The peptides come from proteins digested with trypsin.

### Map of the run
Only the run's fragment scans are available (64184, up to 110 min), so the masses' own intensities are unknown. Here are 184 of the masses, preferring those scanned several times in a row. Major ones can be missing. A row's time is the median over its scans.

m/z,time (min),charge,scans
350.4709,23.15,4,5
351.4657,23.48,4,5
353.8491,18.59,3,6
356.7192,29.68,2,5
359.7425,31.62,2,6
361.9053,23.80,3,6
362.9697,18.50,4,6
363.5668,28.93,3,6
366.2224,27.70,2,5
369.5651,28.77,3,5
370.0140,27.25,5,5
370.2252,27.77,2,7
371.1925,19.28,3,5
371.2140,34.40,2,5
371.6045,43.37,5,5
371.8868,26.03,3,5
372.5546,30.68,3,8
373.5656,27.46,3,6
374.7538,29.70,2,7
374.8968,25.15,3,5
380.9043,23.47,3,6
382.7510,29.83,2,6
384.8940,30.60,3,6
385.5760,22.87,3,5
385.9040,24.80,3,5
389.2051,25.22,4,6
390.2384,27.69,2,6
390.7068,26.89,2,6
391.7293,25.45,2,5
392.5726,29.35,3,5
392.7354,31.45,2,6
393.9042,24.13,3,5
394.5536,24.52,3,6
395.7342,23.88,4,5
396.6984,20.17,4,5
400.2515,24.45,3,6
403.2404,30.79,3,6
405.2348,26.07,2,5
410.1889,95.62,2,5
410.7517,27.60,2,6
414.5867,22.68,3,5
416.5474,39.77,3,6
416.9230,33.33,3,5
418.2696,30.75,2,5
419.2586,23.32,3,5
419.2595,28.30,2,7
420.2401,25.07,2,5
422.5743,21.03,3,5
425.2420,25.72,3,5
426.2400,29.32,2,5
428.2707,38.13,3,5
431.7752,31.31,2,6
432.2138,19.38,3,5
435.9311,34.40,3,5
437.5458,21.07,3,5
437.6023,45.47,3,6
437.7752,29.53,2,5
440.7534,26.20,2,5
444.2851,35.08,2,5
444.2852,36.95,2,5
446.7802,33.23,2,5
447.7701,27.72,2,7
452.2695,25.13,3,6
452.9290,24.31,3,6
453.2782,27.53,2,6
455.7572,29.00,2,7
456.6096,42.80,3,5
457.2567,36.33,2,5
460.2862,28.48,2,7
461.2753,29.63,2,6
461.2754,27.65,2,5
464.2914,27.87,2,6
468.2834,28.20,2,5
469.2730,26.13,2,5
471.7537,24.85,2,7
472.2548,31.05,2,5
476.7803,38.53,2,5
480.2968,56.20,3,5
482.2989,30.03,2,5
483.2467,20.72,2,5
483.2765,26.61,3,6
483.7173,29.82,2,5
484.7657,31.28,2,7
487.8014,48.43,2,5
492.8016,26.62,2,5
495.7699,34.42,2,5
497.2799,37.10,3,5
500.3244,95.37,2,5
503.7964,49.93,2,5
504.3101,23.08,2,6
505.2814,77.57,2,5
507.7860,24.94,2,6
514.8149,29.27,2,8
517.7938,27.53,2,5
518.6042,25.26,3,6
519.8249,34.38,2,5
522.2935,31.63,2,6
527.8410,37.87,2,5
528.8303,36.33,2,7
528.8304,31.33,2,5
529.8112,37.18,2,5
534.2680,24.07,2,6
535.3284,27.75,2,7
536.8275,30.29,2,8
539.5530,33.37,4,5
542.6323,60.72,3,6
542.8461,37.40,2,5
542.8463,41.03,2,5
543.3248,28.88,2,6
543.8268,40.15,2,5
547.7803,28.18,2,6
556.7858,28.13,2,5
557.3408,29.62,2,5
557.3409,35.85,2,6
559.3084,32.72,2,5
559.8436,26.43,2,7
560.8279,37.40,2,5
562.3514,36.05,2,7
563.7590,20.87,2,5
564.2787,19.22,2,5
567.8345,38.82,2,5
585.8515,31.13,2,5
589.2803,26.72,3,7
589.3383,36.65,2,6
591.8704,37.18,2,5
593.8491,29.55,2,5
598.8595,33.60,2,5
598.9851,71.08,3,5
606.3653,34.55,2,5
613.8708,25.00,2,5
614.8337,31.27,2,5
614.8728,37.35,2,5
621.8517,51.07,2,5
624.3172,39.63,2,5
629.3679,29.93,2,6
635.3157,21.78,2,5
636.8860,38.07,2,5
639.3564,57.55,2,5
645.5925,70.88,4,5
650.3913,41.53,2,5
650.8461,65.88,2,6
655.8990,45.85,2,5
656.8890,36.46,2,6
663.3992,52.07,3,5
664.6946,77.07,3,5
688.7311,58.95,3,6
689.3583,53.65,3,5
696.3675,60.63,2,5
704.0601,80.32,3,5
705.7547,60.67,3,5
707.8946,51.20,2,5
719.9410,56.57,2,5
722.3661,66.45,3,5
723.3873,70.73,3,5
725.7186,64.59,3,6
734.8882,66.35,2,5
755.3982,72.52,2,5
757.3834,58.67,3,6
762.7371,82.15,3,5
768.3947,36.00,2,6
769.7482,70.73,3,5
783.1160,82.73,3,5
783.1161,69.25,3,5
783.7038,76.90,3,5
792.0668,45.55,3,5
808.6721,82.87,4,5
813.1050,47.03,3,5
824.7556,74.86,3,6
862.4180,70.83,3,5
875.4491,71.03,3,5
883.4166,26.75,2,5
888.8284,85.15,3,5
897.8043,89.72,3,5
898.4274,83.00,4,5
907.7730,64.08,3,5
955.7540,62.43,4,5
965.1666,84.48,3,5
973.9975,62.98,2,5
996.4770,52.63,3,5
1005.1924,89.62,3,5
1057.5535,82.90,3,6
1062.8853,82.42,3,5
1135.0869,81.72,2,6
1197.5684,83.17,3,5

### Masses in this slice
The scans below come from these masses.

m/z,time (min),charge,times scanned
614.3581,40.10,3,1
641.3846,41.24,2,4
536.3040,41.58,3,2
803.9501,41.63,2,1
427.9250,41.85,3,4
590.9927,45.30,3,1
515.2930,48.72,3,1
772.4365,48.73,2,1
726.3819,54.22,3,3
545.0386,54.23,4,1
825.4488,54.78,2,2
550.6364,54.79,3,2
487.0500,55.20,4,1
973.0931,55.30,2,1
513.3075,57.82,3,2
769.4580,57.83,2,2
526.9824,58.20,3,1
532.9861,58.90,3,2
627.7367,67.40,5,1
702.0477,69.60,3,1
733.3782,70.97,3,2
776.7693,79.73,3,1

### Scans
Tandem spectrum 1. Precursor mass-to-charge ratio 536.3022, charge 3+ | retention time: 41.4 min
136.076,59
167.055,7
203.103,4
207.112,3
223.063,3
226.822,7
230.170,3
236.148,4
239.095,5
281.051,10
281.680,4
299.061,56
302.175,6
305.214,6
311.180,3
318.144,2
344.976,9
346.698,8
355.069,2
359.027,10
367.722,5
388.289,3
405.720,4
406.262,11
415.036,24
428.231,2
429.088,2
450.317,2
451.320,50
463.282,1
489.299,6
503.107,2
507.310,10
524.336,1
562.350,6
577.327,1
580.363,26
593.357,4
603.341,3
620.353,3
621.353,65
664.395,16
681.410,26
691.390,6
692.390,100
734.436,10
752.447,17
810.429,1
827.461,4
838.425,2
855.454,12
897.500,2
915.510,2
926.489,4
Proposed peptides: {"[+304.2071]-TTNAYATEK[+304.2071]": 0.99}
Peak annotations:
136.08  imm. Y
281.68  y2-H2O 2+
305.21  cleaved tag
367.72  y4-H2O 2+
406.26  b1
451.32  y1
489.30  b2-H2O
507.31  b2
562.35  y2-H2O
580.36  y2
593.36  a3
603.34  b3-H2O
621.35  b3
664.40  a4
681.41  y3
692.39  b4
734.44  y4-H2O
752.45  y4
827.46  a5
838.43  b5-NH3
855.45  b5
897.50  y5-H2O
915.51  y5
926.49  b6

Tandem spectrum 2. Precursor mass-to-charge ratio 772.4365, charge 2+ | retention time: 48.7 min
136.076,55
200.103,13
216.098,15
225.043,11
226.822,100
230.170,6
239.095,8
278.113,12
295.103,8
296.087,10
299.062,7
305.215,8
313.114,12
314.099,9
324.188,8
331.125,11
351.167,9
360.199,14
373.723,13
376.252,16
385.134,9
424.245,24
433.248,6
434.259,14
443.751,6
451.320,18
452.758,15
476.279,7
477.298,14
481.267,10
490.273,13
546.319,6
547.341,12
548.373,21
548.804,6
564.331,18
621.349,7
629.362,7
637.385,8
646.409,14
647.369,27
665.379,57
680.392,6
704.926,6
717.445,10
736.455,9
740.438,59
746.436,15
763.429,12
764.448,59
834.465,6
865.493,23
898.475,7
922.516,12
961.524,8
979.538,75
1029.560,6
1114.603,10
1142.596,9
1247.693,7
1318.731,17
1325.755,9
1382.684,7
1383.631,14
Proposed peptides: {"[+304.2071]-ELVAM[+15.9949]NDK[+304.2071]": 0.99}
Peak annotations:
305.22  cleaved tag
434.26  b1
451.32  y1
547.34  b2
646.41  b3
680.39  y3
717.45  b4
740.44  precursor-CH4SO 2+
763.43  precursor-H2O 2+
834.47  y5-CH4SO
1029.56  b7-CH4SO

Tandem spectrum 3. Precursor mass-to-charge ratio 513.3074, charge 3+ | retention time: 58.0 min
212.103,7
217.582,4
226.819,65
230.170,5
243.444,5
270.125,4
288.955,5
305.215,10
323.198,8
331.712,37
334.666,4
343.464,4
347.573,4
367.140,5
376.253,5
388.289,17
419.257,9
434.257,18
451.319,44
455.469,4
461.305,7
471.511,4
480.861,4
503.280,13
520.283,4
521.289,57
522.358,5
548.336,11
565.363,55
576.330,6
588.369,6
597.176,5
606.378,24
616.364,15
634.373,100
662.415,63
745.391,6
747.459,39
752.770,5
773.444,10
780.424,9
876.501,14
Proposed peptides: {"[+304.2071]-ESILEPNK[+304.2071]": 0.99}
Peak annotations:
212.10  PN internal
305.22  cleaved tag
323.20  y3-NH3 2+
331.71  y3 2+
434.26  b1
451.32  y1
503.28  b2-H2O
521.29  b2
548.34  y2-NH3
565.36  y2
606.38  a3
616.36  b3-H2O
634.37  b3
662.42  y3
747.46  b4
773.44  y4-H2O
876.50  b5

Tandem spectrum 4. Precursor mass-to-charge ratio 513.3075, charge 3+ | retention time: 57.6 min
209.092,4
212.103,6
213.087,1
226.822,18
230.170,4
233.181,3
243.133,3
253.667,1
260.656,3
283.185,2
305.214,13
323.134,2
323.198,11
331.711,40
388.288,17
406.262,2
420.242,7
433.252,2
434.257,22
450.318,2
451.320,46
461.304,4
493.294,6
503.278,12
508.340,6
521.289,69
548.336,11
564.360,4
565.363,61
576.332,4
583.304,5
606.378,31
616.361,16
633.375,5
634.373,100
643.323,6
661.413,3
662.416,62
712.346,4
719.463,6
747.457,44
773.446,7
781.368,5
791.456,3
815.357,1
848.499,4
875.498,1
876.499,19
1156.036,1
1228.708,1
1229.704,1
The same precursor as scan 3 and at about the same time. Recurring here: that scan's b2, b3, b4, b5, y1, y2, y3 and y3 2+.
Proposed peptides: {"[+304.2071]-ESILEPNK[+304.2071]": 0.99}
Peak annotations:
212.10  PN internal
243.13  LE internal
283.19  y2 2+
305.21  cleaved tag
323.20  y3-NH3 2+
331.71  y3 2+
406.26  a1
434.26  b1
451.32  y1
493.29  a2
503.28  b2-H2O
521.29  b2
548.34  y2-NH3
565.36  y2
606.38  a3
616.36  b3-H2O
634.37  b3
662.42  y3
719.46  a4
747.46  b4
773.45  y4-H2O
791.46  y4
848.50  a5
876.50  b5

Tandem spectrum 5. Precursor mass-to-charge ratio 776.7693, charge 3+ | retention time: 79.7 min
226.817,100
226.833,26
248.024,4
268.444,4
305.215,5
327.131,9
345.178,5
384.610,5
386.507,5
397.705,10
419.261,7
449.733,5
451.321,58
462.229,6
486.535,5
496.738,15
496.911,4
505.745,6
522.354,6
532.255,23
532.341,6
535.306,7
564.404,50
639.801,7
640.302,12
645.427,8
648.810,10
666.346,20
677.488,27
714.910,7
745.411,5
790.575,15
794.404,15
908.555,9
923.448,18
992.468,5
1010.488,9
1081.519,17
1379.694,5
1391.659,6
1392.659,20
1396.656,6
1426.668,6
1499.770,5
Proposed peptides: {"[+304.2071]-TEMQESAQSEILILK[+304.2071]": 0.99}
Peak annotations:
305.22  cleaved tag
451.32  y1
535.31  b2
564.40  y2
666.35  b3
677.49  y3
790.58  y4
794.40  b4
923.45  b5
992.47  b6-H2O
1010.49  b6
1081.52  b7

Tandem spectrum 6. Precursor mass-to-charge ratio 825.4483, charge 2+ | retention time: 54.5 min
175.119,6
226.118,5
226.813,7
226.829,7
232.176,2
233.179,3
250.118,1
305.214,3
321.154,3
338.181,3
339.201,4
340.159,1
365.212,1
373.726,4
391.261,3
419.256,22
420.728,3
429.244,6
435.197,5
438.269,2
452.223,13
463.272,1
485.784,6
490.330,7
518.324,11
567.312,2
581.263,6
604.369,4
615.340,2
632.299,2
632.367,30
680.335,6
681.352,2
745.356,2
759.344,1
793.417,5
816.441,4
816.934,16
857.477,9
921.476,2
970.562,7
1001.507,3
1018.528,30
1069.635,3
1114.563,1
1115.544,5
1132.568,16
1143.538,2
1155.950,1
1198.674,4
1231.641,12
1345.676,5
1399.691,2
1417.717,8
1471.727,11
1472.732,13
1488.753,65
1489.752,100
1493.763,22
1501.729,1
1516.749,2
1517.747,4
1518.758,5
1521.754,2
Proposed peptides: {"[+304.2071]-NVNPQIVENYR": 0.99}
Peak annotations:
175.12  y1
226.12  PQ internal
305.21  cleaved tag
321.15  y2-NH3
338.18  y2
339.20  PQI internal
340.16  NPQ internal
391.26  a1
419.26  b1
435.20  y3-NH3
438.27  PQIV internal
452.22  y3
490.33  a2
518.32  b2
567.31  PQIVE internal
581.26  y4
604.37  a3
615.34  b3-NH3
632.37  b3
680.34  y5
681.35  PQIVEN internal
793.42  y6
816.44  precursor-H2O 2+
816.93  precursor-NH3 2+
857.48  b5
921.48  y7
970.56  b6
1001.51  y8-NH3
1018.53  y8
1069.64  b7
1114.56  y9-H2O
1115.54  y9-NH3
1132.57  y9
1198.67  b8
1231.64  y10

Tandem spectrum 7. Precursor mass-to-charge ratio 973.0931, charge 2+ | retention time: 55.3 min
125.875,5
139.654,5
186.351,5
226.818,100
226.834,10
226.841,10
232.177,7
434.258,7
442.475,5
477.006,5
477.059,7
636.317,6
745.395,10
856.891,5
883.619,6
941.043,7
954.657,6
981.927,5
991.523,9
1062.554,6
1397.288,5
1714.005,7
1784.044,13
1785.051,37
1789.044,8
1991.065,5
Proposed peptides: {"[+304.2071]-ESDELIAK[+304.2071]K[+304.2071]": 0.90}
Peak annotations:
434.26  b1
636.32  b3
883.62  y2
954.66  y3
991.52  b6
1062.55  b7

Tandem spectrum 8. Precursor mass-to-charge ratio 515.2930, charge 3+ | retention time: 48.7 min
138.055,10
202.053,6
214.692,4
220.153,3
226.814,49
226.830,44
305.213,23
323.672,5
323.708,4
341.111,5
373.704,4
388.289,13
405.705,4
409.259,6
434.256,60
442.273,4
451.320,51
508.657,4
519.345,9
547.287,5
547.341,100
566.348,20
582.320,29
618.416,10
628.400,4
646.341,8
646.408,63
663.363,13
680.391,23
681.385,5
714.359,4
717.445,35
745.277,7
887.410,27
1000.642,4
Same neutral mass as scan 2, at another charge and at about the same time. Shared peaks include that scan's b1, b2, b3, b4, y1 and y3.
Proposed peptides: {"[+304.2071]-ELVAM[+15.9949]NDK[+304.2071]": 0.99}
Peak annotations:
305.21  cleaved tag
405.71  y4-NH3 2+
434.26  b1
451.32  y1
519.35  a2
547.34  b2
566.35  y2
618.42  a3
628.40  b3-H2O
646.41  b3
663.36  y3-NH3
680.39  y3
717.45  b4

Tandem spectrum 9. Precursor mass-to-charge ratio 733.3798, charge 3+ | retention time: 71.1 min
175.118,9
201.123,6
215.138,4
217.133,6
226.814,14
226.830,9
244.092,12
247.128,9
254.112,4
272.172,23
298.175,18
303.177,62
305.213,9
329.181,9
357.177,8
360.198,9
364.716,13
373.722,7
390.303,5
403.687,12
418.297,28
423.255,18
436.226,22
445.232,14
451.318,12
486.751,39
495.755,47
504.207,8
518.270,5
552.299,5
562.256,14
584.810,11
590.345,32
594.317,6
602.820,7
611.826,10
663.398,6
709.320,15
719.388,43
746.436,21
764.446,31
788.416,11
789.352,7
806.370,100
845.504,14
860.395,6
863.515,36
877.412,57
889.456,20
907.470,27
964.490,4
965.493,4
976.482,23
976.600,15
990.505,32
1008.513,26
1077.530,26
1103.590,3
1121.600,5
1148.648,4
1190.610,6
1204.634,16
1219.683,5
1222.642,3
Proposed peptides: {"[+304.2071]-IGDESTTITVAPFGSDQR": 0.99}
Peak annotations:
175.12  y1
201.12  TV internal
215.14  TI internal
244.09  DQ internal
303.18  y2
305.21  cleaved tag
390.30  a1
403.69  y7 2+
418.30  b1
504.21  PFGSD internal
562.26  y5
590.35  b3
709.32  y6
719.39  b4
788.42  b5-H2O
789.35  y7-NH3
806.37  y7
860.40  y8-NH3
877.41  y8
889.46  b6-H2O
907.47  b6
976.48  y9
990.51  b7-H2O
1008.51  b7
1077.53  y10
1103.59  b8-H2O
1121.60  b8
1190.61  y11
1204.63  b9-H2O
1222.64  b9

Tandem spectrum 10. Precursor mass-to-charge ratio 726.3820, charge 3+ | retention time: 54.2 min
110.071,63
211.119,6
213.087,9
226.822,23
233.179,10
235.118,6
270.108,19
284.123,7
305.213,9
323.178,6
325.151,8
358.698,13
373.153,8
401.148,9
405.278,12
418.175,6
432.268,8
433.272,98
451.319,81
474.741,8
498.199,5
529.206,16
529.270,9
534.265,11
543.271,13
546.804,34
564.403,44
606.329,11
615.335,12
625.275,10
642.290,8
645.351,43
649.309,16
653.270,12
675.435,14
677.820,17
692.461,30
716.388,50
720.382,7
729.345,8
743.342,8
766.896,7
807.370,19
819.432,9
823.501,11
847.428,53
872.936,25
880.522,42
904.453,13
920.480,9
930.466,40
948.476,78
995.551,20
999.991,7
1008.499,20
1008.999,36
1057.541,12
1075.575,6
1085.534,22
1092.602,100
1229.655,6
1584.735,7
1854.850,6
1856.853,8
Proposed peptides: {"[+304.2071]-QPDAMTHPDGMQIK[+304.2071]": 0.99}
Peak annotations:
110.07  imm. H
213.09  PD internal
235.12  HP internal
270.11  PDG internal
284.12  PDA internal
305.21  cleaved tag
401.15  PDGM internal
405.28  a1
433.27  b1
451.32  y1
529.21  PDGMQ internal
534.27  b7-H2O 2+
543.27  b7 2+
546.80  y7 2+
564.40  y2
606.33  y8-H2O 2+
615.34  y8 2+
642.29  PDGMQI internal
645.35  b3
649.31  b9 2+
653.27  PDAMTH internal
675.44  y3-NH3
677.82  b10 2+
692.46  y3
716.39  b4
720.38  precursor-H2O 3+
743.34  b11 2+
766.90  y11 2+
807.37  b12 2+
819.43  a5
823.50  y4
847.43  b5
872.94  y13 2+
880.52  y5
920.48  a6
930.47  b6-H2O
948.48  b6
995.55  y6
1057.54  a7
1075.58  y7-NH3
1085.53  b7
1092.60  y7
1229.66  y8

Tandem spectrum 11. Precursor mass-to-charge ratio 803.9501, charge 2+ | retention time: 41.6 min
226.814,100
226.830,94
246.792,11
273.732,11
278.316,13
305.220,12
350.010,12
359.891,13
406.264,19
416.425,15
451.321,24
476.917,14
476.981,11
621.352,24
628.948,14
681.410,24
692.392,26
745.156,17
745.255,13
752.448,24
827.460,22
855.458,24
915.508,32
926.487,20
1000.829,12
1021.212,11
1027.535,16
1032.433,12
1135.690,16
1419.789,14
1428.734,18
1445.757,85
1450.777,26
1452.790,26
Same neutral mass as scan 1, in a different charge state and at about the same time. Recurring here: scan 1's b3, b4, b5, b6, y1, y3, y4 and y5.
Proposed peptides: {"[+304.2071]-TTNAYATEK[+304.2071]": 0.99}
Peak annotations:
406.26  b1
451.32  y1
621.35  b3
681.41  y3
692.39  b4
752.45  y4
827.46  a5
855.46  b5
915.51  y5
926.49  b6
1027.54  b7

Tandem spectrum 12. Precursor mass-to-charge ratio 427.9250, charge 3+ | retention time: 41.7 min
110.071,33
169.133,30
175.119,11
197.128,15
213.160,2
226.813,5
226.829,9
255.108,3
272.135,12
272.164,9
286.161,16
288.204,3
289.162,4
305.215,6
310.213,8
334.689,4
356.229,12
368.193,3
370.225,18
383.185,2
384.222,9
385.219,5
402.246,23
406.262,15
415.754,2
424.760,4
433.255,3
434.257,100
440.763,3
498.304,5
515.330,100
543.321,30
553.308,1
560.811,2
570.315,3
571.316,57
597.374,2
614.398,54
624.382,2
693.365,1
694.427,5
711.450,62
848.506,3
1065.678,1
Proposed peptides: {"[+304.2071]-EHPVLLNR": 0.99}
Peak annotations:
110.07  imm. H
169.13  PV-CO internal
175.12  y1
197.13  PV internal
213.16  VL internal
272.14  y2-NH3
286.16  b2 2+
289.16  y2
305.22  cleaved tag
310.21  PVL internal
334.69  b3 2+
356.23  y6 2+
384.22  b4 2+
385.22  y3-NH3
402.25  y3
406.26  a1
424.76  y7 2+
434.26  b1
440.76  b5 2+
498.30  y4-NH3
515.33  y4
543.32  a2
553.31  b2-H2O
571.32  b2
597.37  y5-NH3
614.40  y5
694.43  y6-NH3
711.45  y6
848.51  y7

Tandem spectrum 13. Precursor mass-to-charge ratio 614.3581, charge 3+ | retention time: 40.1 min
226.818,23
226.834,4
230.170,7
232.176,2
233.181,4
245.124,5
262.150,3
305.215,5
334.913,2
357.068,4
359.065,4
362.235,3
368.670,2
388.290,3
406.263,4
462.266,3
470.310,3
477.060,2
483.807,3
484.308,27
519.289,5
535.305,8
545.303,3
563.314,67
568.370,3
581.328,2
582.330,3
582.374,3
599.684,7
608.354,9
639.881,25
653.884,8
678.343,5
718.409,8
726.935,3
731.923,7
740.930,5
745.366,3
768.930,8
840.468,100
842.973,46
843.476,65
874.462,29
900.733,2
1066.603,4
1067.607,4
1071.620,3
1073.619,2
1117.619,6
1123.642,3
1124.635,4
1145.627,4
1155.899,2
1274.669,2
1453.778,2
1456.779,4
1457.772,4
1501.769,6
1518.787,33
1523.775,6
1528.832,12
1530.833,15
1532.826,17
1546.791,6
Proposed peptides: {"[+304.2071]-TQ[+0.9840]K[+304.2071]PVDTTVSR": 0.99}
Peak annotations:
245.12  y2-NH3
262.15  y2
305.22  cleaved tag
406.26  b1
462.27  y4
484.31  b3 2+
535.31  b2
545.30  y5-H2O
563.31  y5
582.37  b5 2+
608.35  precursor-H2O 3+
639.88  b6 2+
653.88  y9 2+
678.34  y6
718.41  y10 2+
731.92  b8-H2O 2+
740.93  b8 2+
874.46  y8

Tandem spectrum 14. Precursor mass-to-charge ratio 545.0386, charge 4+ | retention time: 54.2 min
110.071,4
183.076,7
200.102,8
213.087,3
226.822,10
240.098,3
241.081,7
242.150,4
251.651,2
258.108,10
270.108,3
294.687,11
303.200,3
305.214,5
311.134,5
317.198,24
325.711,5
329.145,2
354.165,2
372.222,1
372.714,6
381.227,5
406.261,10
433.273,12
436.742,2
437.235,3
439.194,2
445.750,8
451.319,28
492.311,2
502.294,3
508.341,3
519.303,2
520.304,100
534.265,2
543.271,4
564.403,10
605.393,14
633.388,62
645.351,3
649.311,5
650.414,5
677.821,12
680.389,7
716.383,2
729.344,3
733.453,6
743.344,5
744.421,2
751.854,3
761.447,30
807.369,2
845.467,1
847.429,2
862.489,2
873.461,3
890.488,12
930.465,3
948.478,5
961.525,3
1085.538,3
The same neutral mass as scan 10, in a different charge state and at about the same time. The peaks in common include that scan's b7, b7 2+, b9 2+, b10 2+, b11 2+, b12 2+, y1 and y2.
Proposed peptides: {"[+304.2071]-QPDAMTHPDGMQIK[+304.2071]": 0.99}
Peak annotations:
110.07  imm. H
305.21  cleaved tag
433.27  b1
451.32  y1
534.27  b7-H2O 2+
543.27  b7 2+
564.40  y2
645.35  b3
649.31  b9 2+
677.82  b10 2+
716.38  b4
743.34  b11 2+
807.37  b12 2+
847.43  b5
930.47  b6-H2O
948.48  b6
1085.54  b7

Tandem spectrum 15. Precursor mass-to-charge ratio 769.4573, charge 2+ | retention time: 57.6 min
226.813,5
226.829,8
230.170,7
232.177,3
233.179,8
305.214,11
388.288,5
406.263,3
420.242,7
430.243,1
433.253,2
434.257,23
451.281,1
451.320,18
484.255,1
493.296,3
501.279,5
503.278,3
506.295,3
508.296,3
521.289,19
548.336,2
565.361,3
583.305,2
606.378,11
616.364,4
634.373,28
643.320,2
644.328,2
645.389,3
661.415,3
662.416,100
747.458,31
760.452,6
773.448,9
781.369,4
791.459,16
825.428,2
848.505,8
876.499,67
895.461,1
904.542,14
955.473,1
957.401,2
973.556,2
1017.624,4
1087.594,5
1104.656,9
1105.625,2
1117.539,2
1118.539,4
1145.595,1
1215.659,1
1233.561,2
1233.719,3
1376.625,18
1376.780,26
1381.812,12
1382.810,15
The same neutral mass as scan 3, in a different charge state and at about the same time. Recurring here: scan 3's b1, b2, b3, b4, b5, y1, y2 and y3.
Proposed peptides: {"[+304.2071]-ESILEPNK[+304.2071]": 0.99}
Peak annotations:
305.21  cleaved tag
406.26  a1
434.26  b1
451.32  y1
493.30  a2
503.28  b2-H2O
521.29  b2
548.34  y2-NH3
565.36  y2
606.38  a3
616.36  b3-H2O
634.37  b3
645.39  y3-NH3
662.42  y3
747.46  b4
760.45  precursor-H2O 2+
773.45  y4-H2O
791.46  y4
848.51  a5
876.50  b5
904.54  y5
973.56  b6
1017.62  y6
1087.59  b7
1104.66  y7

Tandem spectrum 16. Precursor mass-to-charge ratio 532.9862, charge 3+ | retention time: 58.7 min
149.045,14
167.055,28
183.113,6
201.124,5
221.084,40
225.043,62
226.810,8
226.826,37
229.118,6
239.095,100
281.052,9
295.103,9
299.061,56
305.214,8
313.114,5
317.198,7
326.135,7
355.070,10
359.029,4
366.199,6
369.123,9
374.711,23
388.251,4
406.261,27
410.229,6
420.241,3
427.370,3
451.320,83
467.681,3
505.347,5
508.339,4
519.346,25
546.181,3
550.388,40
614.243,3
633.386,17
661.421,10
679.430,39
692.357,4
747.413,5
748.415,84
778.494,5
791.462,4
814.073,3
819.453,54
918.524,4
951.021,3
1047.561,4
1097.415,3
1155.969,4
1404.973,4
Proposed peptides: {"[+304.2071]-TLNDAVEVK[+304.2071]": 0.99}
Peak annotations:
201.12  VE-CO internal
229.12  VE internal
305.21  cleaved tag
406.26  b1
451.32  y1
519.35  b2
550.39  y2
633.39  b3
661.42  y3-H2O
679.43  y3
748.42  b4
778.49  y4
791.46  a5
819.45  b5
918.52  b6
1047.56  b7

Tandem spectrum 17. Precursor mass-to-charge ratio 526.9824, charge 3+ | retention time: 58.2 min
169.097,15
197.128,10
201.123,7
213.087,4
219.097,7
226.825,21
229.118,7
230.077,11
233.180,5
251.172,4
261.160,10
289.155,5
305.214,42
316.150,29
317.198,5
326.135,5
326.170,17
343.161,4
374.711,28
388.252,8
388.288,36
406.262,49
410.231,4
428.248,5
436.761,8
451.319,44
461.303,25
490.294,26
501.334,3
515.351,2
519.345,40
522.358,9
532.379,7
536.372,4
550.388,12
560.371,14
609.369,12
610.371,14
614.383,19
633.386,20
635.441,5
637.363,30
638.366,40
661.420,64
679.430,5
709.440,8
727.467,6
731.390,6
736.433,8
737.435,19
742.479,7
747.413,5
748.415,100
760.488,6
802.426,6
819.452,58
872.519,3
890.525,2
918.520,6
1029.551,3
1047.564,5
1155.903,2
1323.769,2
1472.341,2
Against scan 16, this peptide measures about 18.01 Da lighter. Shared peaks include that scan's b1, b2, b3, b4, b5, b6, y1 and y2. Moved by the same mass: scan 16's b7 to 1029.55, y3 to 661.42, y4 to 760.49.
Proposed peptides: {"[+304.2071]-TLNDAVE[-18.0106]VK[+304.2071]": 0.85}
Peak annotations:
230.08  ND internal
305.21  cleaved tag
343.16  LND internal
406.26  b1
451.32  y1
501.33  b2-H2O
519.35  b2
532.38  y2-H2O
550.39  y2
633.39  b3
661.42  y3
731.39  b4-NH3
742.48  y4-H2O
748.42  b4
760.49  y4
802.43  b5-NH3
819.45  b5
890.53  a6
918.52  b6
1029.55  b7

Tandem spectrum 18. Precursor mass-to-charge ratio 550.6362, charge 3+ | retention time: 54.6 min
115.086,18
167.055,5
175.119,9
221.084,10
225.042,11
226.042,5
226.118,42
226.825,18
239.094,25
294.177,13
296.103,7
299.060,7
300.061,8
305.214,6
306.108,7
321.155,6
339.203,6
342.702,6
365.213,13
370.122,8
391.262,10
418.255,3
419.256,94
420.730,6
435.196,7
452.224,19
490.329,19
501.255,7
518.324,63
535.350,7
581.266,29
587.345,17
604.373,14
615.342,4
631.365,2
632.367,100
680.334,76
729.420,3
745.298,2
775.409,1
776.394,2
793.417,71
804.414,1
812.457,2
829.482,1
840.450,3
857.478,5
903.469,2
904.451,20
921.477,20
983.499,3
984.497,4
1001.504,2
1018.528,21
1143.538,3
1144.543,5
Same neutral mass as scan 6, in a different charge state and at about the same time. Shared peaks include scan 6's b5, y1, y3, y4, y5, y6, y7 and y8.
Proposed peptides: {"[+304.2071]-NVNPQIVENYR": 0.99}
Peak annotations:
175.12  y1
226.12  PQ internal
305.21  cleaved tag
321.16  y2-NH3
339.20  PQI internal
391.26  a1
419.26  b1
435.20  y3-NH3
452.22  y3
490.33  a2
501.26  y8-NH3 2+
518.32  b2
581.27  y4
604.37  a3
615.34  b3-NH3
632.37  b3
680.33  y5
729.42  b4
775.41  y6-H2O
776.39  y6-NH3
793.42  y6
829.48  a5
840.45  b5-NH3
857.48  b5
903.47  y7-H2O
904.45  y7-NH3
921.48  y7
1001.50  y8-NH3
1018.53  y8

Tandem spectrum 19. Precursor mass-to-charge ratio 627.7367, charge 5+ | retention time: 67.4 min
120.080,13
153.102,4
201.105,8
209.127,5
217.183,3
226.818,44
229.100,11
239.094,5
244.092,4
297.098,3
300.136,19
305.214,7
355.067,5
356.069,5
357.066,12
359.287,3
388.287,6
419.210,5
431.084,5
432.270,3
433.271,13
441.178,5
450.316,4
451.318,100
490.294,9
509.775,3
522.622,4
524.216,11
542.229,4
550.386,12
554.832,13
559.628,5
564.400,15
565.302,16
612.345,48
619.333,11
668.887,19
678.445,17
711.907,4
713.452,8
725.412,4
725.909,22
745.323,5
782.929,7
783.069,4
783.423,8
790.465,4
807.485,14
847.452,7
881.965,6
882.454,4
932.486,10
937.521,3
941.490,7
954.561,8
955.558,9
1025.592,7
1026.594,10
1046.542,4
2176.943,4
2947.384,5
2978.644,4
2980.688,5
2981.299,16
Proposed peptides: {"[+304.2071]-QGEGK[+304.2071]DLNNESTPMAFENIK[+304.2071]": 0.99}
Peak annotations:
120.08  imm. F
201.11  PM-CO internal
229.10  PM internal
244.09  NE internal
300.14  PMA internal
305.21  cleaved tag
433.27  b1
451.32  y1
490.29  b2
554.83  b5 2+
564.40  y2
612.35  b6 2+
619.33  b3
668.89  b7 2+
678.45  y3
725.91  b8 2+
782.93  b9 2+
790.47  y4-NH3
807.49  y4
847.45  b10 2+
881.97  b11-H2O 2+
882.45  y18 3+
932.49  b12-H2O 2+
937.52  y5-NH3
941.49  b12 2+
954.56  y5
955.56  y5 13C
1025.59  y6

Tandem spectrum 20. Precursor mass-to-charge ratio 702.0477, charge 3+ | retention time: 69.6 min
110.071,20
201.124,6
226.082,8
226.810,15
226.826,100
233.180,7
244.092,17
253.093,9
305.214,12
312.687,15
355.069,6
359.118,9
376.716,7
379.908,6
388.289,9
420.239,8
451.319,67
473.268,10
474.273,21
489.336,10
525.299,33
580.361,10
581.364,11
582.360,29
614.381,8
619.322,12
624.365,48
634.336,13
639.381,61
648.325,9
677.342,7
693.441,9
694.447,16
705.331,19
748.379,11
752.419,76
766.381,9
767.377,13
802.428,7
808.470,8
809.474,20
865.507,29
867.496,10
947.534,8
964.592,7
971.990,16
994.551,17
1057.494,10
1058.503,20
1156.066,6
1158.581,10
Proposed peptides: {"[+304.2071]-GYVQIENEDLGMK[+304.2071]": 0.99}
Peak annotations:
226.08  EN-H2O internal
244.09  EN internal
305.21  cleaved tag
359.12  NED internal
451.32  y1
525.30  b2
582.36  y2
624.37  b3
639.38  y3
752.42  b4
865.51  b5
867.50  y5
994.55  b6

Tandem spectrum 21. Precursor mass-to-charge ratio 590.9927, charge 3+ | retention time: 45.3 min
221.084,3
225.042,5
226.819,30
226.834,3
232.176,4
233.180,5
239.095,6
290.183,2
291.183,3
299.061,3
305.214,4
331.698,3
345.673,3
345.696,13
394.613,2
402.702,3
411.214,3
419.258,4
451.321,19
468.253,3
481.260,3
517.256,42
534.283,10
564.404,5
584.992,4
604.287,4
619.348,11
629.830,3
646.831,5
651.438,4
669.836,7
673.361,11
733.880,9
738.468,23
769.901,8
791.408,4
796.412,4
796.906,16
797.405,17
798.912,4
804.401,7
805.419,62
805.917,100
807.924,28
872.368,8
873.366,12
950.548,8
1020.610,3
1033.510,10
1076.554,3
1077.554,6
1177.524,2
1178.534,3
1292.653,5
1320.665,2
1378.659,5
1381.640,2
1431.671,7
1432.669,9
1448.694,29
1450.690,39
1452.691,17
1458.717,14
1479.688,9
Proposed peptides: {"[+304.2071]-NDRMPDSSLK[+304.2071]": 0.99}
Peak annotations:
305.21  cleaved tag
345.70  b3 2+
402.70  b4-NH3 2+
411.21  b4 2+
419.26  b1
451.32  y1
517.26  b6 2+
534.28  b2
564.40  y2
584.99  precursor-H2O 3+
604.29  b8 2+
619.35  y8 2+
651.44  y3
673.36  b3-NH3
738.47  y4
804.40  b4-NH3
950.55  y6
1033.51  b6
1292.65  a9
1320.67  b9

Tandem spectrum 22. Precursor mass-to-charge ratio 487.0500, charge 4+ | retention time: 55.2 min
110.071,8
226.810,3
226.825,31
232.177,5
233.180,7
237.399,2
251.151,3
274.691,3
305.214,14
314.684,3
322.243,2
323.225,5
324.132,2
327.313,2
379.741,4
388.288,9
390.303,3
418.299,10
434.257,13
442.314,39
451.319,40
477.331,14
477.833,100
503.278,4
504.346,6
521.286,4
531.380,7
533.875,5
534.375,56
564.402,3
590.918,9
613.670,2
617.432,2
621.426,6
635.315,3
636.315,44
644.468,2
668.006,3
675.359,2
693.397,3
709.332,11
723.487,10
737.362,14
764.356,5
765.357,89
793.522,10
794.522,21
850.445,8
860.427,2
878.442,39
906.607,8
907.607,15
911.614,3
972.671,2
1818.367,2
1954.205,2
Proposed peptides: {"[+304.2071]-ESDELIAK[+304.2071]K[+304.2071]": 0.99}
Peak annotations:
305.21  cleaved tag
434.26  b1
442.31  y2 2+
451.32  y1
477.83  y3 2+
503.28  b2-H2O
504.35  AK[+304.2071] internal
521.29  b2
534.38  y4 2+
590.92  y5 2+
617.43  IAK[+304.2071] internal
636.32  b3
737.36  a4
765.36  b4
850.45  a5
860.43  b5-H2O
878.44  b5

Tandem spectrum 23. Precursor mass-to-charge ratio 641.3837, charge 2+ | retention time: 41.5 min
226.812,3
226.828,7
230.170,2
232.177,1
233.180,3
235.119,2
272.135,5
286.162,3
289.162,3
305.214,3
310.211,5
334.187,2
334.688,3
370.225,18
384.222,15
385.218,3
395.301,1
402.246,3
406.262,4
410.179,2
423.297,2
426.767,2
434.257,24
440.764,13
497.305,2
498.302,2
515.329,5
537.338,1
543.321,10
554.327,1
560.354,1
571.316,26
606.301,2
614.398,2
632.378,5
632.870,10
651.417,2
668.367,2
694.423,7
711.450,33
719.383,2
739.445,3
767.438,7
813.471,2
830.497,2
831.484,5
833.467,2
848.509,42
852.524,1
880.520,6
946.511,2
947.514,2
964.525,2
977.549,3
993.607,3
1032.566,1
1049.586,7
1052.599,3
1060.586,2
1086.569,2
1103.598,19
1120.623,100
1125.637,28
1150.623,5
The same neutral mass as scan 12, in a different charge state and at about the same time. Recurring here: that scan's b4 2+, b5 2+, y2, y3, y4, y5, y6 and y7.
Proposed peptides: {"[+304.2071]-EHPVLLNR": 0.99}
Peak annotations:
235.12  HP internal
272.14  y2-NH3
289.16  y2
305.21  cleaved tag
310.21  PVL internal
334.19  HPV internal
384.22  b4 2+
385.22  y3-NH3
402.25  y3
406.26  a1
423.30  PVLL internal
434.26  b1
440.76  b5 2+
497.31  b6 2+
498.30  y4-NH3
515.33  y4
537.34  PVLLN internal
543.32  a2
554.33  b7 2+
571.32  b2
614.40  y5
632.38  precursor-H2O 2+
632.87  precursor-NH3 2+
668.37  b3
694.42  y6-NH3
711.45  y6
739.45  a4
767.44  b4
831.48  y7-NH3
848.51  y7
852.52  a5
880.52  b5
993.61  b6

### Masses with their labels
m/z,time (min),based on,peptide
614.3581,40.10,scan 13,[+304.2071]-TQ[+0.9840]K[+304.2071]PVDTTVSR
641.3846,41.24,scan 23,[+304.2071]-EHPVLLNR
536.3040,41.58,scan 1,[+304.2071]-TTNAYATEK[+304.2071]
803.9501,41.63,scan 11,[+304.2071]-TTNAYATEK[+304.2071]
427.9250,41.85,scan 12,[+304.2071]-EHPVLLNR
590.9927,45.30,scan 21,[+304.2071]-NDRMPDSSLK[+304.2071]
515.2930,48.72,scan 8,[+304.2071]-ELVAM[+15.9949]NDK[+304.2071]
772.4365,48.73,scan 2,[+304.2071]-ELVAM[+15.9949]NDK[+304.2071]
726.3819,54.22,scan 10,[+304.2071]-QPDAMTHPDGMQIK[+304.2071]
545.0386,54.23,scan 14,[+304.2071]-QPDAMTHPDGMQIK[+304.2071]
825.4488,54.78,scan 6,[+304.2071]-NVNPQIVENYR
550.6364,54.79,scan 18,[+304.2071]-NVNPQIVENYR
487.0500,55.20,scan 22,[+304.2071]-ESDELIAK[+304.2071]K[+304.2071]
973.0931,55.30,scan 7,[+304.2071]-ESDELIAK[+304.2071]K[+304.2071]
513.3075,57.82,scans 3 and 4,[+304.2071]-ESILEPNK[+304.2071]
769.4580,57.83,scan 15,[+304.2071]-ESILEPNK[+304.2071]
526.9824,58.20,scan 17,[+304.2071]-TLNDAVE[-18.0106]VK[+304.2071]
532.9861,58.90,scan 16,[+304.2071]-TLNDAVEVK[+304.2071]
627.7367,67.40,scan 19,[+304.2071]-QGEGK[+304.2071]DLNNESTPMAFENIK[+304.2071]
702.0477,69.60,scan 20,[+304.2071]-GYVQIENEDLGMK[+304.2071]
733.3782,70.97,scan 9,[+304.2071]-IGDESTTITVAPFGSDQR
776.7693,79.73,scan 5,[+304.2071]-TEMQESAQSEILILK[+304.2071]